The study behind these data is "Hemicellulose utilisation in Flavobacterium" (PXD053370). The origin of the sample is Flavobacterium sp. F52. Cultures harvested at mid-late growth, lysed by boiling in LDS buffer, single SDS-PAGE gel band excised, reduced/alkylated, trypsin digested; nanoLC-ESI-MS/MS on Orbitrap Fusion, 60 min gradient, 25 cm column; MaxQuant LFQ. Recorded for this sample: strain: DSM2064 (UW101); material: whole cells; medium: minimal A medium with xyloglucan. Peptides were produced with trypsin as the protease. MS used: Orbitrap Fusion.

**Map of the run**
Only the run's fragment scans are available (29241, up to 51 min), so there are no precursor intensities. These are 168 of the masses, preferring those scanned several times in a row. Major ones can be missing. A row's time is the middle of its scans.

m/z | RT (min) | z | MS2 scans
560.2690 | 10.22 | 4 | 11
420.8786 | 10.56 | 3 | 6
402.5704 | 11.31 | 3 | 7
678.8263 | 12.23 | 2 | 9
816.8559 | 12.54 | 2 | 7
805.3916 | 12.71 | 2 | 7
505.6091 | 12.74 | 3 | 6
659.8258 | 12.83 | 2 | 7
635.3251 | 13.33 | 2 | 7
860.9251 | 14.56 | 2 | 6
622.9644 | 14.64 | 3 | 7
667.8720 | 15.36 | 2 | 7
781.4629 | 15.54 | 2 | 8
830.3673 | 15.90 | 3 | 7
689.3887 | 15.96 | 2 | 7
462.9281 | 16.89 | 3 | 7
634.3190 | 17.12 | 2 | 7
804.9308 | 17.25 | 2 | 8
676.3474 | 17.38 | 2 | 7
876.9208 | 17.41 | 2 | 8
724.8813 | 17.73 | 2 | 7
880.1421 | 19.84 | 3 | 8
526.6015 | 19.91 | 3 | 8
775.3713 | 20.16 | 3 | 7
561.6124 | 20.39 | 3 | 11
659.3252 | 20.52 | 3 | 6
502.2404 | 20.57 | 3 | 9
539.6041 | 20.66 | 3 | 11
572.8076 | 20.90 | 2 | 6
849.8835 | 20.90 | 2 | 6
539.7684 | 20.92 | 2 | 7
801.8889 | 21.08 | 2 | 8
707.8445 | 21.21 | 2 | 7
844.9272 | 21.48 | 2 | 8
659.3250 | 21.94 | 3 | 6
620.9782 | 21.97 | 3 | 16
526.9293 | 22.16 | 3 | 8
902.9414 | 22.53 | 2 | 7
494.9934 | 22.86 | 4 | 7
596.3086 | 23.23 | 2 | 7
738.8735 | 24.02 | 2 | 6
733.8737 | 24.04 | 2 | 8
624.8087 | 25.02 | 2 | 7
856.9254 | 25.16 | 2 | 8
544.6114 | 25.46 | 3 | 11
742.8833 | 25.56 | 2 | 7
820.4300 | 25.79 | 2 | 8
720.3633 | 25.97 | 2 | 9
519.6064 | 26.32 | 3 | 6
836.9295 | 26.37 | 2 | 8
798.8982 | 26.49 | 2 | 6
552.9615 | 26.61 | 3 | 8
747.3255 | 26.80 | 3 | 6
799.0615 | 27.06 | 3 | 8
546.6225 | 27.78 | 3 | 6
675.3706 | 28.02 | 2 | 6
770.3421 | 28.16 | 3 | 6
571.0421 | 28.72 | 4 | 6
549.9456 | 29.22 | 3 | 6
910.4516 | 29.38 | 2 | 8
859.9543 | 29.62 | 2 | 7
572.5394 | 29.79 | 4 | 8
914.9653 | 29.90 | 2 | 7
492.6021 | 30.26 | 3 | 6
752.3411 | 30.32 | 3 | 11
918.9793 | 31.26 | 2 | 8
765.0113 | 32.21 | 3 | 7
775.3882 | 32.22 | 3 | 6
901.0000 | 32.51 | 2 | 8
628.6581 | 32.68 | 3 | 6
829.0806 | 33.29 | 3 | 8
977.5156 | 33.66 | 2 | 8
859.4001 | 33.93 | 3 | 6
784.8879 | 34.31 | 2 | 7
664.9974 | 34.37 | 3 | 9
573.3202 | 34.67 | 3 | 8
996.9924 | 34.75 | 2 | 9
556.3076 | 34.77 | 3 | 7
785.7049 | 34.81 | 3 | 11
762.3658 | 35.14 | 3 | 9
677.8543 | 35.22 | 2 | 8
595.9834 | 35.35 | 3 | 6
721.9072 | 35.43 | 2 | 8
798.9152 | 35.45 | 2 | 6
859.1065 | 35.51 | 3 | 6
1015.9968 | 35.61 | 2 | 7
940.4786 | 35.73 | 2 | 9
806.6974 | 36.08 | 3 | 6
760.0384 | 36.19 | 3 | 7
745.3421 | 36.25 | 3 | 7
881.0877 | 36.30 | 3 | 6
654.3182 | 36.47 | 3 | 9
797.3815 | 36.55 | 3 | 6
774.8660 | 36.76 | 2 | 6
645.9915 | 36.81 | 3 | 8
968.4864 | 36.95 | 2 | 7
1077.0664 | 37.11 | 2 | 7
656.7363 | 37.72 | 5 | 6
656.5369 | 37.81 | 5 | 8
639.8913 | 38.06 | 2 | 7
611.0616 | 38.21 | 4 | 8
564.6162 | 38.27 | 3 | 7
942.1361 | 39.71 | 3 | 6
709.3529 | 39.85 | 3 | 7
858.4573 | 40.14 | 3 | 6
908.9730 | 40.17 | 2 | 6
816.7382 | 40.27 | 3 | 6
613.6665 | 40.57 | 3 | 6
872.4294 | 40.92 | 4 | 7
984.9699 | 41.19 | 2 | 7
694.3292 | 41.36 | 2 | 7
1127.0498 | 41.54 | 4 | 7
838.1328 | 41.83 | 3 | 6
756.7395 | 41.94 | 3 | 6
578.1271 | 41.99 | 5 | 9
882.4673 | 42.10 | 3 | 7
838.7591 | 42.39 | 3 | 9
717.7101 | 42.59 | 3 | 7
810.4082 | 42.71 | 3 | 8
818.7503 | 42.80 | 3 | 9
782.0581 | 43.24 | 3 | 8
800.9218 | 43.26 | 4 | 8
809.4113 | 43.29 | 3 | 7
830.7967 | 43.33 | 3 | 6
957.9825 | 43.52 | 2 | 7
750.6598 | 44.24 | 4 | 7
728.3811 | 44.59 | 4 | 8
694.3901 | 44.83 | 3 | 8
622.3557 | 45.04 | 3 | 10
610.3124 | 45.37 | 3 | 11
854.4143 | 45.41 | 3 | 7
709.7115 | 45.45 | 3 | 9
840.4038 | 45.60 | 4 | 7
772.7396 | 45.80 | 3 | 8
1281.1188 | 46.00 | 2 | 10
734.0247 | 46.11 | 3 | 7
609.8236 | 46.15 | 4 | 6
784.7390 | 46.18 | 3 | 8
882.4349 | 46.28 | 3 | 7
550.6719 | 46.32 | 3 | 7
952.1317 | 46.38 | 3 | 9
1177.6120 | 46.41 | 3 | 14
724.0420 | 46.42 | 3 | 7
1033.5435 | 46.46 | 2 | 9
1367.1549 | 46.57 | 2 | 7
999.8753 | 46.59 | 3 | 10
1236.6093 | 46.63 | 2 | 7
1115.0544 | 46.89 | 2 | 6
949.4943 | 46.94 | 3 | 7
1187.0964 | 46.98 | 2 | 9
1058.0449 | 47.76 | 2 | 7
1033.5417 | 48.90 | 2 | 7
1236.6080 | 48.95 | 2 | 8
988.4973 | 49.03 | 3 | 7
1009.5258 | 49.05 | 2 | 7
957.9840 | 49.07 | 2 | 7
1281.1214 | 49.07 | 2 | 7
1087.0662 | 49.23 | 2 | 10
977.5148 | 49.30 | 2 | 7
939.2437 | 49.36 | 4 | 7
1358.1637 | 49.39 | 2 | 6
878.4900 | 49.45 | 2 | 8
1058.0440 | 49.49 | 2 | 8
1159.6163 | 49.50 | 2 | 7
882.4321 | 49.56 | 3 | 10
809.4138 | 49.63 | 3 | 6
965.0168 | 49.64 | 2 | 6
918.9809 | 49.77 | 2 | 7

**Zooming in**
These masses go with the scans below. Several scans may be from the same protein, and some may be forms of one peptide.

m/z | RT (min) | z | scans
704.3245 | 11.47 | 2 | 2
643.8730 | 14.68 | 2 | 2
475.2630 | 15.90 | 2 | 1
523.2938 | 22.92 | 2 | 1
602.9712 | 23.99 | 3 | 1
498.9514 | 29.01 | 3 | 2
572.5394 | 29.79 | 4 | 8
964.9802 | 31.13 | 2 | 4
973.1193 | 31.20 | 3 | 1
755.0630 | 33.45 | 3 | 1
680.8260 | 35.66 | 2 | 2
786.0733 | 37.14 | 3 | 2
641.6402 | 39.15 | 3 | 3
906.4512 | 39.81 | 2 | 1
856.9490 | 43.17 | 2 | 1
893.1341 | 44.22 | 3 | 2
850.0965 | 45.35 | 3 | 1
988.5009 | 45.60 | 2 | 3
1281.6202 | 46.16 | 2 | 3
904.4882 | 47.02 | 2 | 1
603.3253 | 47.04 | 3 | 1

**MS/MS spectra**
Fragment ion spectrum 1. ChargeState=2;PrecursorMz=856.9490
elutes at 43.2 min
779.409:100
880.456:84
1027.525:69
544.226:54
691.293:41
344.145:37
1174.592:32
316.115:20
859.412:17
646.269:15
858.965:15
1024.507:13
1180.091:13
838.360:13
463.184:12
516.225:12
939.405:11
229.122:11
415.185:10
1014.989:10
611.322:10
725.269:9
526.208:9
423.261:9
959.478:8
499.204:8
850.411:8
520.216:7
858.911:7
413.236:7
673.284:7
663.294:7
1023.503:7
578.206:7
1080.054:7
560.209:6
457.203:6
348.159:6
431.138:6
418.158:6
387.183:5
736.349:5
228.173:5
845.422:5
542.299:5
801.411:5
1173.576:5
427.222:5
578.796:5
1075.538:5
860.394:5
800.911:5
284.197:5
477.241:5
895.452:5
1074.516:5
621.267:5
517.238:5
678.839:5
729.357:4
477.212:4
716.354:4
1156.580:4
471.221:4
Marked peaks:
ion	m/z
y4-18	477.241
y10-17^2	578.796
y6	729.357
y7	860.394
y9	1074.516
y10-17	1156.580
y10	1173.576
Proposed sequence: LPLTDVTIMAYNSFK
Confidence: probable, 90%

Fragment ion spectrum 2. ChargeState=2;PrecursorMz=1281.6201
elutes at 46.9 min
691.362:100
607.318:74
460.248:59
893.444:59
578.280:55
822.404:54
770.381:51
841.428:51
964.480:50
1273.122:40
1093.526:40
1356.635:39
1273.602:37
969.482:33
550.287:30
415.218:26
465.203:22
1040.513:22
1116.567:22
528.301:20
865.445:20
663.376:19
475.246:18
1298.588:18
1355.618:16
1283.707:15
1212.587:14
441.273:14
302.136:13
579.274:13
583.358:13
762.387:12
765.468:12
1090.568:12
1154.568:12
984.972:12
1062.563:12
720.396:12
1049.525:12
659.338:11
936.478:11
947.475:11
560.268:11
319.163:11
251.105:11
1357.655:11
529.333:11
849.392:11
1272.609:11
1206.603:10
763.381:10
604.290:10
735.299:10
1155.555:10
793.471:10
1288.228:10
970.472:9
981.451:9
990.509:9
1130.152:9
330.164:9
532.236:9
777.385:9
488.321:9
Marked peaks: no assignments
Proposed sequence: no confident match
Some peaks fit a peptide that may have been co-isolated: YSDVLLMAAELGSGNAQAYFDAVR [z=2] - y4 460.248, b5 578.280, y5 607.318, b6 691.362, y6 770.381, b7 822.404, b8 893.444, b9 964.480, y8 969.482, y9 1040.513, b10 1093.526, b11 1206.603

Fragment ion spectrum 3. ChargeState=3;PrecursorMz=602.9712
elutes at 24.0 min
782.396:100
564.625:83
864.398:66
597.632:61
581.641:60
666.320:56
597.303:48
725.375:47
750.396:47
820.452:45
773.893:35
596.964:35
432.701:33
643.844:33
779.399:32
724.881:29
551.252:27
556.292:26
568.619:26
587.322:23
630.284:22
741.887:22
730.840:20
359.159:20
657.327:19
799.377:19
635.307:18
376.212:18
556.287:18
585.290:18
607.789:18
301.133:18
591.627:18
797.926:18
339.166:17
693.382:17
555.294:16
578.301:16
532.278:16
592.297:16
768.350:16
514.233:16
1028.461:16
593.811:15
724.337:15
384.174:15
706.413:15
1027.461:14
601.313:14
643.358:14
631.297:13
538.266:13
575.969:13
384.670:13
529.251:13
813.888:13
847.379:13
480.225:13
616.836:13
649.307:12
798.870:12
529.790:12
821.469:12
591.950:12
Marked peaks:
ion	m/z
b3	359.159
y9^2	529.790
b9^2	551.252
y10-17^2	578.301
precursor-64^3	581.641
precursor-18^3	596.964
precursor-17^3	597.303
precursor-17^3 M+1	597.632
b10^2	607.789
b5	635.307
y11^2	643.358
b11^2	657.327
y6	706.413
y12^2	724.881
b12^2	730.840
y13-64^2	750.396
y13-17^2	773.893
y13^2	782.396
y7	820.452
Proposed sequence: DKDYINTHNLVM[+15.9949]VTK
Confidence: confident, 99%

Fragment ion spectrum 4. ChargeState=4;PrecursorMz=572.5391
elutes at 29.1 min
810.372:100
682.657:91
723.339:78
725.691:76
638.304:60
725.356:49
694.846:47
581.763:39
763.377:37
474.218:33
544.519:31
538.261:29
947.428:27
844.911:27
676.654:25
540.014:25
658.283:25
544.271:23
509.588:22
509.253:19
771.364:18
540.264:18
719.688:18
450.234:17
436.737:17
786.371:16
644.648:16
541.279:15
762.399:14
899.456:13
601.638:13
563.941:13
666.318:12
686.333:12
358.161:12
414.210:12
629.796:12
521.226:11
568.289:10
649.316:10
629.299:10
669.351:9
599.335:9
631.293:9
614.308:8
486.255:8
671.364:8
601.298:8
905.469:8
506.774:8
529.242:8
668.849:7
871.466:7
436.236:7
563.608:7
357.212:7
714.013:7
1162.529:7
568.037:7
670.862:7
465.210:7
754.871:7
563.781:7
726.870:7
Marked peaks:
ion	m/z
b3	357.212
internal DEL	358.161
internal LYH	414.210
b7^2	450.234
y8-18^2	465.210
y8^2	474.218
b4	486.255
b8^2	506.774
y13^3	509.253
y13^3 M+1	509.588
internal DELY	521.226
y9-18^2	529.242
y4	538.261
b14^3	541.279
y18^4	544.271
y18^4 M+1	544.519
y14^3	563.608
y14^3 M+1	563.941
precursor-18^4	568.037
precursor-17^4	568.289
y10^2	581.763
b5	599.335
y15^3	601.298
y15^3 M+1	601.638
y11-18^2	629.299
y11-17^2	629.796
y11^2	638.304
y5	666.318
b11^2	670.862
b11^2 M+1	671.364
y17^3	682.657
y12-17^2	686.333
y12^2	694.846
y6	723.339
y18^3	725.356
y18^3 M+1	725.691
b6	762.399
y13^2	763.377
y7	810.372
y14^2	844.911
a7	871.466
b7	899.456
y8	947.428
y10	1162.529
Proposed sequence: LKDELYHIISQHSGQSFER
Confidence: confident, 99%

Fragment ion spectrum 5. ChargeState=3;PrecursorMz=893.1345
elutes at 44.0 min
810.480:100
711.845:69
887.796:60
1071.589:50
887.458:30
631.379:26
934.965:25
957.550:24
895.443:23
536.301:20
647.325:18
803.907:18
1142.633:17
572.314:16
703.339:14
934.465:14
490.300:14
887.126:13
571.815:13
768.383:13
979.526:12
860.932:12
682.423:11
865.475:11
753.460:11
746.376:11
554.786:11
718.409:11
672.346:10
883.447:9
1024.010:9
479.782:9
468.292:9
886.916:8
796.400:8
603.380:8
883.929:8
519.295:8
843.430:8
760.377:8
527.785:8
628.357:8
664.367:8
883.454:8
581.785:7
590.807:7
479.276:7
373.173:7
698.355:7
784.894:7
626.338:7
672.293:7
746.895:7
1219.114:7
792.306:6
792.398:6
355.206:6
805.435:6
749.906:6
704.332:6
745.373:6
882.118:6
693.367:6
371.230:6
Marked peaks:
ion	m/z
y3	355.206
b3	371.230
y4	468.292
y9^2	479.276
y10-17^2	527.785
y10^2	536.301
b9^2	554.786
y11^2	571.815
y11^2 M+1	572.314
b10-17^2	581.785
a5	603.380
y12^2	628.357
b5	631.379
b11^2	647.325
y6	682.423
b12-17^2	703.339
b12^2	711.845
b6	718.409
y14^2	749.906
y7	753.460
b13^2	768.383
b14^2	803.907
y8	810.480
b15^2	860.932
b7	865.475
precursor-18^3	887.126
precursor-17^3	887.458
precursor-17^3 M+1	887.796
b16^2	934.465
b16^2 M+1	934.965
y9	957.550
b8	979.526
y19^2	1024.010
y10	1071.589
y11	1142.633
Proposed sequence: KIEFLSFNEANELANFGATILHAK
Confidence: confident, 99%

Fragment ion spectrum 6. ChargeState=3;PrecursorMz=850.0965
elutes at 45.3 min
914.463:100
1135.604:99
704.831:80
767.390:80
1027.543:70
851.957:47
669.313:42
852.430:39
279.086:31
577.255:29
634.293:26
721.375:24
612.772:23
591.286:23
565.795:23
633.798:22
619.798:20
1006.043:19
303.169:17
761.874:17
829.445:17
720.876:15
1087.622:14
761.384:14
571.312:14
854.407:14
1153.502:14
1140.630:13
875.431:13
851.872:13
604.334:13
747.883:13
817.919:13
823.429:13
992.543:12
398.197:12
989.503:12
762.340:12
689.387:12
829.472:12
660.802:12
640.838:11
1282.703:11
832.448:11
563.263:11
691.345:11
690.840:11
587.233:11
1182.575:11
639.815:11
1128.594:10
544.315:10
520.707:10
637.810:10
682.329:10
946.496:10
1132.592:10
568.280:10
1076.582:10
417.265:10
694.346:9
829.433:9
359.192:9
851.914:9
Marked peaks:
ion	m/z
b2	279.086
b9^2	520.707
b10^2	577.255
y5	604.334
b11^2	633.798
b11^2 M+1	634.293
b12-17^2	660.802
b12^2	669.313
y12-18^2	689.387
b13^2	704.831
b14^2	761.384
y6	767.390
b15^2	817.919
y7	914.463
y8	1027.543
y20^2	1135.604
y9	1140.630
b10	1153.502
y11	1282.703
Proposed sequence: M[+15.9949]MPYSDKGNLIAAILFYENTLK
Confidence: possible, 55%
Other candidates: MM[+15.9949]PYSDKGNLIAAILFYENTLK, unlikely, 35%

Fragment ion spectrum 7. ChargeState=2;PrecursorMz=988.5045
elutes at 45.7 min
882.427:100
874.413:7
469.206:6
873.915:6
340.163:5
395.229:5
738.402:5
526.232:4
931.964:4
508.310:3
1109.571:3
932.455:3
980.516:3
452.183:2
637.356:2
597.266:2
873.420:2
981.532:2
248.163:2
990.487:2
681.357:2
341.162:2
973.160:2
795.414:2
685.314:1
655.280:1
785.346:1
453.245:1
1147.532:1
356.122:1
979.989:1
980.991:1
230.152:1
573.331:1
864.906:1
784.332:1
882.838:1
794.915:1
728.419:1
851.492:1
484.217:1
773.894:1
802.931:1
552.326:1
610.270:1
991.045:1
Marked peaks:
ion	m/z
y2-18	230.152
y2	248.163
internal PNQ	340.163
y3	395.229
internal PNQE	469.206
y4	508.310
y5	637.356
internal PNQEW	655.280
b6	681.357
y6	738.402
y7	851.492
y14-18^2	873.420
y14-17^2	873.915
y14-17^2 M+1	874.413
y14^2	882.427
y15^2	931.964
precursor-17^2	979.989
y9	1109.571
Proposed sequence: LVPNQEWEEITELFTK
Confidence: confident, 99%

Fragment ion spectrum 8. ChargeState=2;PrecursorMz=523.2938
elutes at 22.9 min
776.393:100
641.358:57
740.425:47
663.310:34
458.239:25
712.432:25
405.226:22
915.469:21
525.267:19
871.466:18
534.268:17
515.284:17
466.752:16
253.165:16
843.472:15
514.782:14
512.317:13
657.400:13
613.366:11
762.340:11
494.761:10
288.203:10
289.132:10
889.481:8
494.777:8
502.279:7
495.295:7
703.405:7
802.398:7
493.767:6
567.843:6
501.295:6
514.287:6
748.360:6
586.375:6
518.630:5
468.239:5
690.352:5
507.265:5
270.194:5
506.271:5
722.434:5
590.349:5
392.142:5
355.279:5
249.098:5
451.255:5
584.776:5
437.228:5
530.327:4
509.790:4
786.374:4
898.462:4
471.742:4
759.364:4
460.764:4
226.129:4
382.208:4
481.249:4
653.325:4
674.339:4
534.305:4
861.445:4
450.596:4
Marked peaks:
ion	m/z
b2-17	253.165
b2	270.194
y2-17	289.132
a3	355.279
y3	405.226
y7-17^2	458.239
y7^2	466.752
b4-17	495.295
b4	512.317
precursor-18^2	514.287
precursor-17^2	514.782
precursor-17^2 M+1	515.284
y4	534.268
a5	613.366
b5	641.358
y5	663.310
a6	712.432
b6	740.425
y6-17	759.364
y6	776.393
a7	843.472
b7	871.466
y7-17	915.469
Proposed sequence: IRLEEVMR
Confidence: confident, 99%

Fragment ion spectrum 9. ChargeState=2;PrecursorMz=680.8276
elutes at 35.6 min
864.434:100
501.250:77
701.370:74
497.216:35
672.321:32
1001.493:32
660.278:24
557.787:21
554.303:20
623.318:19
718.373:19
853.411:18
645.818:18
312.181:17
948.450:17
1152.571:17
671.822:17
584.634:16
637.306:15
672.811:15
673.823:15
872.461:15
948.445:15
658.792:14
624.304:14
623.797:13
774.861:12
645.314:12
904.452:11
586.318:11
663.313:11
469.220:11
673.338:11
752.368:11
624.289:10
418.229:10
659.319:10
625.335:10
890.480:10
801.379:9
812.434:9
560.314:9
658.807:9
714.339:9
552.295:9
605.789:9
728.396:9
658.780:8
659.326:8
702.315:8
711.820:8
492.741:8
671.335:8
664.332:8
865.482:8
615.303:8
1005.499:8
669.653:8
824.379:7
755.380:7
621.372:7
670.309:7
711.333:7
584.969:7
Marked peaks:
ion	m/z
a4	469.220
y7-17^2	492.741
b4	497.216
y7^2	501.250
y4	554.303
y8^2	557.787
b5	660.278
precursor-18^2	671.822
y5	701.370
y6	864.434
y7	1001.493
Proposed sequence: DMIHYFIEHR
Confidence: confident, 99%
Likely also present: AHFTWATQVGDK [z=2] - y4 418.229, y7 718.373, y8 904.452, y9 1005.499, y10 1152.571

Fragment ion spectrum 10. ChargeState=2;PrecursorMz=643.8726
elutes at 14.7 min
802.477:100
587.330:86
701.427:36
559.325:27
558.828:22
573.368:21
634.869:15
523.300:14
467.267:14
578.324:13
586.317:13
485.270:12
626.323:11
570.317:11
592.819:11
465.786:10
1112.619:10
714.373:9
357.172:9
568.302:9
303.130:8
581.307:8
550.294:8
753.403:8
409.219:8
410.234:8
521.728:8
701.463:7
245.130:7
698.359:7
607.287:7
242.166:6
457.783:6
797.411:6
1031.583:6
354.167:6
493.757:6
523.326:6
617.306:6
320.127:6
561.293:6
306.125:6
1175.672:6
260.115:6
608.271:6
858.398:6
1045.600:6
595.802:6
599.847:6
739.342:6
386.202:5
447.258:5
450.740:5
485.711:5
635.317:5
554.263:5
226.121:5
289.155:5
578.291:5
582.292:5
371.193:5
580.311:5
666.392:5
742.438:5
Marked peaks:
ion	m/z
b4	357.172
y8^2	465.786
b5	485.270
y9^2	523.300
y10^2	558.828
y10^2 M+1	559.325
b6-18	568.302
y5	573.368
y11-18^2	578.324
b6	586.317
y11^2	587.330
precursor-18^2	634.869
y6	701.427
b7	714.373
b8-18	797.411
y7	802.477
y9	1045.600
b11	1112.619
Proposed sequence: IGADKTQTVVVR
Confidence: confident, 99%

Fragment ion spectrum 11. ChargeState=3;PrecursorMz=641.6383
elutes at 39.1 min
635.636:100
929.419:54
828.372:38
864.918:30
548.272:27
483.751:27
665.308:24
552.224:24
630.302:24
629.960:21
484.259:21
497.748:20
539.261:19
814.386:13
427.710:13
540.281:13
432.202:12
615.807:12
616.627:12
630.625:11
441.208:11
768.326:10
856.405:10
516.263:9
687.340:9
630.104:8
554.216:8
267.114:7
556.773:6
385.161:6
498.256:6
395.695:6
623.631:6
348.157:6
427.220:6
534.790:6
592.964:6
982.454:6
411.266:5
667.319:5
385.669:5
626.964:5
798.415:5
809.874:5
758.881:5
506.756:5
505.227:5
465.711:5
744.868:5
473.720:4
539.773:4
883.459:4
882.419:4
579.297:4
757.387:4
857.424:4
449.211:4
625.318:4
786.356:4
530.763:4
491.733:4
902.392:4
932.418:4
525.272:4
Marked peaks:
ion	m/z
b8-18^2	432.202
b8^2	441.208
b9^2	497.748
b10-18^2	539.261
b10^2	548.272
y4	552.224
precursor-18^3	635.636
y5	665.308
b7	768.326
y13^2	814.386
y6	828.372
y14-17^2	856.405
y14^2	864.918
y7	929.419
Proposed sequence: GHTDNDKLLTYLDMMR
Confidence: confident, 99%

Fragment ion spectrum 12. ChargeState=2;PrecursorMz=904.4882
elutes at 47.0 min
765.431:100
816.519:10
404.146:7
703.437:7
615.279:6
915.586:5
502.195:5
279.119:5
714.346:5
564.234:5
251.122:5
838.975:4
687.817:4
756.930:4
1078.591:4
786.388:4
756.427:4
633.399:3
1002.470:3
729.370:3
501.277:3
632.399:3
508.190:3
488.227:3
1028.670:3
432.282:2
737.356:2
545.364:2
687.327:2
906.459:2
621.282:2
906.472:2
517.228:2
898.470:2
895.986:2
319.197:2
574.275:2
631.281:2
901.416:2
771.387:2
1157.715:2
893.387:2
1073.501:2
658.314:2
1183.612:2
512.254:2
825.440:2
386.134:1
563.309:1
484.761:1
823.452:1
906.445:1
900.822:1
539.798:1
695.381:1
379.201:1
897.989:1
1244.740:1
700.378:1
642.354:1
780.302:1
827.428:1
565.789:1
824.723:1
Marked peaks:
ion	m/z
a2	251.122
b2	279.119
y3	319.197
y4	432.282
internal PGMSE	502.195
y5	545.364
b5	564.234
internal PGMSEI	615.279
y6	632.399
y7	703.437
y15-18^2	756.427
y15-17^2	756.930
y15^2	765.431
b7	780.302
y8	816.519
y16^2	838.975
b8	893.387
precursor-17^2	895.986
y9	915.586
y10	1028.670
y11	1157.715
y12	1244.740
Proposed sequence: MFPGMSEIVLASILATK
Confidence: confident, 99%

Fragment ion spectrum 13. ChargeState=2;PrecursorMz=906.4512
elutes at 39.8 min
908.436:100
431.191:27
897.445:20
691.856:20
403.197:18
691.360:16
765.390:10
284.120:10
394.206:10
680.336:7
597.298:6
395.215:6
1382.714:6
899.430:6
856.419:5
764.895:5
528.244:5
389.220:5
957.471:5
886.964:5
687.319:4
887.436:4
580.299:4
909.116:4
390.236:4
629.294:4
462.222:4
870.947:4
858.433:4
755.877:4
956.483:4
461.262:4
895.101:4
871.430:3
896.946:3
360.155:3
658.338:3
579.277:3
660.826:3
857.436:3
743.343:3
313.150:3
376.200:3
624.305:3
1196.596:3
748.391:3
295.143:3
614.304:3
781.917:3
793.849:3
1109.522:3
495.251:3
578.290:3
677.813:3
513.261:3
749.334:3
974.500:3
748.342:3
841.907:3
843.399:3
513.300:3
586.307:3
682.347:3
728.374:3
Marked peaks:
ion	m/z
b3	284.120
internal PTGG	313.150
internal PDF	360.155
internal IIY	390.236
a4	403.197
b4	431.191
b5	528.244
b6	629.294
y6	680.336
y13-18^2	682.347
y13^2	691.360
y13^2 M+1	691.856
b8	743.343
y14-18^2	755.877
y14^2	764.895
y7	843.399
b9	856.419
precursor-18^2	897.445
y8	956.483
Proposed sequence: APDFPTGGIIYGYEGVR
Confidence: confident, 99%

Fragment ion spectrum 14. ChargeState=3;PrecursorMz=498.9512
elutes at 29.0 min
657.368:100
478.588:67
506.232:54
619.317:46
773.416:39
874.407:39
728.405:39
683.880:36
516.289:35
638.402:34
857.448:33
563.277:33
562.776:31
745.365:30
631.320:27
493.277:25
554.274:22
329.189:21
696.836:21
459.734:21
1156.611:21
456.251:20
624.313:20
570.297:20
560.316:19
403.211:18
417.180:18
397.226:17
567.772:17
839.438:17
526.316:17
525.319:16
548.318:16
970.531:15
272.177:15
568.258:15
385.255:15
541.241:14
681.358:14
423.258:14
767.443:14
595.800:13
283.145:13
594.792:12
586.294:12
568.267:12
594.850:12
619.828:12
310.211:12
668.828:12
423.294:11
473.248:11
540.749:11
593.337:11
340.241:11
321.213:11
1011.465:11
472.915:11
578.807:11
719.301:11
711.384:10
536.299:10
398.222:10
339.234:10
Marked peaks:
ion	m/z
y5^2	329.189
b3	339.234
y3	423.258
y11^3	456.251
precursor-17^3	493.277
b4	525.319
y4	560.316
y9-17^2	570.297
y9^2	578.807
b10^2	593.337
b5	638.402
y5	657.368
y11^2	683.880
y6-17	711.384
y6	728.405
b6	767.443
y7-18	839.438
y7	857.448
y8	970.531
y9	1156.611
Proposed sequence: KPIWIEAPHLYK
Confidence: confident, 99%
Likely also present: M[+15.9949]LILHENDLMPR [z=3] - y3 403.211, y5 631.320, y6 745.365, y7 874.407, y8 1011.465

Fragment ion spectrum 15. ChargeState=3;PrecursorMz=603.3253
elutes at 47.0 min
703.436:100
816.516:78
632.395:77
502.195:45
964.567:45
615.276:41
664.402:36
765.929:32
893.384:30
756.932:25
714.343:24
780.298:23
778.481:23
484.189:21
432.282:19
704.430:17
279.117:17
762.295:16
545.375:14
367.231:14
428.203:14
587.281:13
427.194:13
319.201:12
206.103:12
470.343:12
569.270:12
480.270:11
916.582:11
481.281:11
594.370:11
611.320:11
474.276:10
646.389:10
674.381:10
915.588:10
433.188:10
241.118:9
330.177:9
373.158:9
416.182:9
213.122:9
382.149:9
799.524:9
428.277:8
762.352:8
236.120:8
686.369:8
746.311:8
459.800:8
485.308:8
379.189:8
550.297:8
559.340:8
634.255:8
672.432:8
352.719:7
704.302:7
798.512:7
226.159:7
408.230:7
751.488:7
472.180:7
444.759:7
Same neutral mass as scan 12, at another charge and at about the same time. Recurring here: scan 12's b8, y3, y4, y5, y6, y7, y8 and y9.
Marked peaks:
ion	m/z
b2	279.117
y3	319.201
y4	432.282
b4	433.188
internal PGMSE	502.195
y5	545.375
internal PGMSEI	615.276
y6	632.395
y7	703.436
y15-17^2	756.932
b7-18	762.295
b7	780.298
y8-18	798.512
y8	816.516
b8	893.384
y9	915.588
Proposed sequence: MFPGMSEIVLASILATK
Confidence: confident, 99%

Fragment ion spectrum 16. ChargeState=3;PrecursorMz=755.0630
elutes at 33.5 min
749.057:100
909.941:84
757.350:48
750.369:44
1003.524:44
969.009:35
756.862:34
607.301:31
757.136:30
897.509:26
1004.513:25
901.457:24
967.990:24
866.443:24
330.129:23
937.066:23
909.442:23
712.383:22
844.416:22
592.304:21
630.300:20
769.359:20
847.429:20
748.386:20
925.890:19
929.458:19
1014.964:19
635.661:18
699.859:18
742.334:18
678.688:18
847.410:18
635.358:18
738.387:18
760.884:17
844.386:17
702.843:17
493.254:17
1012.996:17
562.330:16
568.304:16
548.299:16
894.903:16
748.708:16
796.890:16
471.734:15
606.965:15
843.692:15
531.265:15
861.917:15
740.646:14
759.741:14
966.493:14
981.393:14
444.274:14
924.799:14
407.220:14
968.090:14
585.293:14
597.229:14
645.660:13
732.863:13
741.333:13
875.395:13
Marked peaks:
ion	m/z
y4	444.274
y11^2	635.358
y16^3	645.660
precursor-18^3	749.057
y8	897.509
b15-18^2	901.457
y16^2	967.990
y17^2	1003.524
Proposed sequence: EKAYEIEMFPKPNELPVTK
Confidence: probable, 90%

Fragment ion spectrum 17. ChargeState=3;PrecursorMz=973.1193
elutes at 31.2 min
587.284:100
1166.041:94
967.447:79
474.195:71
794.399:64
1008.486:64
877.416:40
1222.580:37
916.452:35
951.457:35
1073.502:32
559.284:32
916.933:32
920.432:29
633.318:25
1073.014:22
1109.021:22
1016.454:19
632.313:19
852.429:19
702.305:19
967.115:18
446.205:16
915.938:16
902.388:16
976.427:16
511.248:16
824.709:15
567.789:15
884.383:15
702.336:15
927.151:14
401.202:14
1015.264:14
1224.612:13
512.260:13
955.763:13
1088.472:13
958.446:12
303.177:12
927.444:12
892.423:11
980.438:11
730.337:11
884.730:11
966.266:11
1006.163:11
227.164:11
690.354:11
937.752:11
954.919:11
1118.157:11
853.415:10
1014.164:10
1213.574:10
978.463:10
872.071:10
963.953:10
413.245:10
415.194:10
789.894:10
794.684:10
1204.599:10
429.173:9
Marked peaks:
ion	m/z
internal WID	415.194
internal NAQD	429.173
a4	446.205
b4	474.195
y8^2	511.248
y9-17^2	559.284
y9^2	567.789
b5	587.284
y10^2	632.313
b6	702.305
y13^2	794.399
y22^3	877.416
b8-18	884.383
b8	902.388
y15^2	915.938
y23^3	920.432
y16^2	951.457
precursor-18^3	967.115
precursor-17^3	967.447
y17^2	1008.486
y18^2	1073.014
y20^2	1166.041
y21-18^2	1213.574
y21^2	1222.580
Proposed sequence: ASEWIDAENAQDPNIELDQNKEYPK
Confidence: probable, 90%

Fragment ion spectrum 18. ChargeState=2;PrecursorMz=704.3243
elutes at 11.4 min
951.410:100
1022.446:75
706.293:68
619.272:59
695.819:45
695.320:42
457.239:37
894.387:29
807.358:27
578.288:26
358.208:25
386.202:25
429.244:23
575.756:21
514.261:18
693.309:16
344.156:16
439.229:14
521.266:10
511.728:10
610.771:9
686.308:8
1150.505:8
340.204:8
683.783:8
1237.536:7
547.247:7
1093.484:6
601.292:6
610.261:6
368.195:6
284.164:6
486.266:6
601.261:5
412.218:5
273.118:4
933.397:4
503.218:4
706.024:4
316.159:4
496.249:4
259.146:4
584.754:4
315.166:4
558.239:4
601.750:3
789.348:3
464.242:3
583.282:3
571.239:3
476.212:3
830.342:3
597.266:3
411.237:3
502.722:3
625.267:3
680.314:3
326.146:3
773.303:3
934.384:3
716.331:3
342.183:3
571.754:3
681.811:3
Marked peaks:
ion	m/z
b4	315.166
a5	358.208
b5-18	368.195
b5	386.202
a6	429.244
b6-18	439.229
b6	457.239
y4	464.242
y10^2	476.212
a7	486.266
b7-18	496.249
y11-18^2	502.722
y11-17^2	503.218
y11^2	511.728
b7	514.261
y5	521.266
y12^2	547.247
y13^2	575.756
y6	578.288
b8-18	583.282
b8	601.292
y14-18^2	610.261
y14^2	619.272
y7	693.309
precursor-18^2	695.320
precursor-18^2 M+1	695.819
y8-18	789.348
y8	807.358
y9	894.387
y10-18	933.397
y10-17	934.384
y10	951.410
y11	1022.446
y12	1093.484
y13	1150.505
y14	1237.536
Proposed sequence: GLSGAAGSNDGGTSTR
Confidence: confident, 99%

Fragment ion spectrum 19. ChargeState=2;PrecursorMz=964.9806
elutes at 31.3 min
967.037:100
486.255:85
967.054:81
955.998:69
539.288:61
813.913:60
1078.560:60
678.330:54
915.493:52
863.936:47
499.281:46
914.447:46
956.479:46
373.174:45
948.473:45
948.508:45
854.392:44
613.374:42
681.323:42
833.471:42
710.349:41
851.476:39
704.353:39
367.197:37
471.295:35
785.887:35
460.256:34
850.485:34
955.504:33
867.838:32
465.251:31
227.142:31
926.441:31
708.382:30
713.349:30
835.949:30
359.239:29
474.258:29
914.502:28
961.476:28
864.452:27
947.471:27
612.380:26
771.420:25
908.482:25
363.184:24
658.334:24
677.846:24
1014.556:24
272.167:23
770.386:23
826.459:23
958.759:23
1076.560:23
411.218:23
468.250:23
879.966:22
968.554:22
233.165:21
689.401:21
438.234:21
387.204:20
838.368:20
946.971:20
Marked peaks:
ion	m/z
b4-18	373.174
y3-18	387.204
b5-18	486.255
y11^2	677.846
y5	681.323
y12-18^2	704.353
y12^2	713.349
y15^2	863.936
y16^2	914.447
b9-18	948.473
precursor-17^2	956.479
y9	1076.560
Proposed sequence: TTTSLAYDIPGKFEETR
Confidence: probable, 90%

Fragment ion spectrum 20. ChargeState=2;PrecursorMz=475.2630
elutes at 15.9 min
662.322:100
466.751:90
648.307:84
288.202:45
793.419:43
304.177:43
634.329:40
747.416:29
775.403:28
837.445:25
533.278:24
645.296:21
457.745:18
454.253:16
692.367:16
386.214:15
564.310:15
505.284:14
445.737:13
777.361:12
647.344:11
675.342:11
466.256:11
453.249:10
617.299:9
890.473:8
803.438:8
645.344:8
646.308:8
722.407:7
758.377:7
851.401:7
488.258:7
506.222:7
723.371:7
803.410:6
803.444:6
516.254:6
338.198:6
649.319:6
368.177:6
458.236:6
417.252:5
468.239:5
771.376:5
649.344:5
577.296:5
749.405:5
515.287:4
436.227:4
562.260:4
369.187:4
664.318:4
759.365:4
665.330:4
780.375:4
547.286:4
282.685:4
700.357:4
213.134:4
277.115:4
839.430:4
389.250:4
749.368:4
Marked peaks:
ion	m/z
internal FE	277.115
y2	288.202
b3-17	369.187
b3	386.214
precursor-18^2	466.256
precursor-17^2	466.751
a4	505.284
internal TQFE	506.222
b4-17	516.254
b4	533.278
y4-17	547.286
y4	564.310
a5	634.329
b5-17	645.296
b5	662.322
y5-17	675.342
y5	692.367
a6	747.416
b6-17	758.377
b6	775.403
y6	793.419
Proposed sequence: RTQFELR
Confidence: confident, 99%

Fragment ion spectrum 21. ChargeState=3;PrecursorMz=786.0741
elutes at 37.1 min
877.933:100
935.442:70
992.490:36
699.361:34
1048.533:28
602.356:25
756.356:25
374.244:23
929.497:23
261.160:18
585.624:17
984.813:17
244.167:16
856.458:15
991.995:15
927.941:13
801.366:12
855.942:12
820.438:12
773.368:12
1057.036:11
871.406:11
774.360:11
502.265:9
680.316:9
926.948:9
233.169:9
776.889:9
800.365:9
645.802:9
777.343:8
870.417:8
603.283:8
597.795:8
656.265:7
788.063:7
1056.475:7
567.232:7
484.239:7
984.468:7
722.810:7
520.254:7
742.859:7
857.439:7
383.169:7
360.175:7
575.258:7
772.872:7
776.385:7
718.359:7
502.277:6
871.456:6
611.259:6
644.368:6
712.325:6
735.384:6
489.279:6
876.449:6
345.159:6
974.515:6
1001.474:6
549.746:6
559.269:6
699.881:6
Marked peaks:
ion	m/z
a2	233.169
y2	244.167
b2	261.160
b3	374.244
internal PNGN	383.169
b5	602.356
y20^3	699.361
y8	871.456
y17^2	877.933
y18-17^2	926.948
y18^2	935.442
y19^2	991.995
y20^2	1048.533
y10-17	1056.475
b20^2	1057.036
Proposed sequence: FILLDPNGNIVSSDATRPSDPK
Confidence: probable, 90%

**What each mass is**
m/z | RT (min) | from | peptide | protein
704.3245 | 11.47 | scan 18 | GLSGAAGSNDGGTSTR | -
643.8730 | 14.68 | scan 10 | IGADKTQTVVVR | -
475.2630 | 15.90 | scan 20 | RTQFELR | DNA gyrase subunit A (A0AAC9GGJ5)
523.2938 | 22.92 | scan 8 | IRLEEVMR | -
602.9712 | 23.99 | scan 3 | DKDYINTHNLVM[+15.9949]VTK | DNA gyrase subunit A (A0AAC9GGJ5)
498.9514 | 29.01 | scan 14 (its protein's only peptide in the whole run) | KPIWIEAPHLYK | Alpha-N-arabinofuranosidase (A0ABY0M513) (rests on one peptide)
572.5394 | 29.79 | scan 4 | LKDELYHIISQHSGQSFER | -
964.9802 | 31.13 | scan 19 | TTTSLAYDIPGKFEETR | -
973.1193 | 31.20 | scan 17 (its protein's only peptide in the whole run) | ASEWIDAENAQDPNIELDQNKEYPK | DUF4202 domain containing protein (A0ABY0LWD9) (rests on one peptide)
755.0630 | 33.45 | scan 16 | EKAYEIEMFPKPNELPVTK | -
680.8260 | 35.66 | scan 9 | DMIHYFIEHR | DNA gyrase subunit A (A0AAC9GGJ5)
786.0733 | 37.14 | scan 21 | FILLDPNGNIVSSDATRPSDPK | -
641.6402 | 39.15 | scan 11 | GHTDNDKLLTYLDMMR | -
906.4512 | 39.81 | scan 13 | APDFPTGGIIYGYEGVR | DNA gyrase subunit A (A0AAC9GGJ5)
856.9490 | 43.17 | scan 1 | LPLTDVTIMAYNSFK | -
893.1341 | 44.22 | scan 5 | KIEFLSFNEANELANFGATILHAK | -
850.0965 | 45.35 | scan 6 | M[+15.9949]MPYSDKGNLIAAILFYENTLK (site uncertain) | -
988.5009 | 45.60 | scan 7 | LVPNQEWEEITELFTK | -
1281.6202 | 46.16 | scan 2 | unassigned | -
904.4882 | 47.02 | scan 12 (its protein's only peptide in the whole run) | MFPGMSEIVLASILATK | asparaginase (A0AAC9D115) (rests on one peptide)
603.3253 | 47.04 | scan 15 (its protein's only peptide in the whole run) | MFPGMSEIVLASILATK | asparaginase (A0AAC9D115) (rests on one peptide)

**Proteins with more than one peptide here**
- Scans 3, 9, 13 and 20: 4 peptides of DNA gyrase subunit A (gyrA_1, A0AAC9GGJ5, Flavobacterium anhuiense). These scans cover residues 213-229, 346-355, 362-368 and 605-619 of its 884 residues.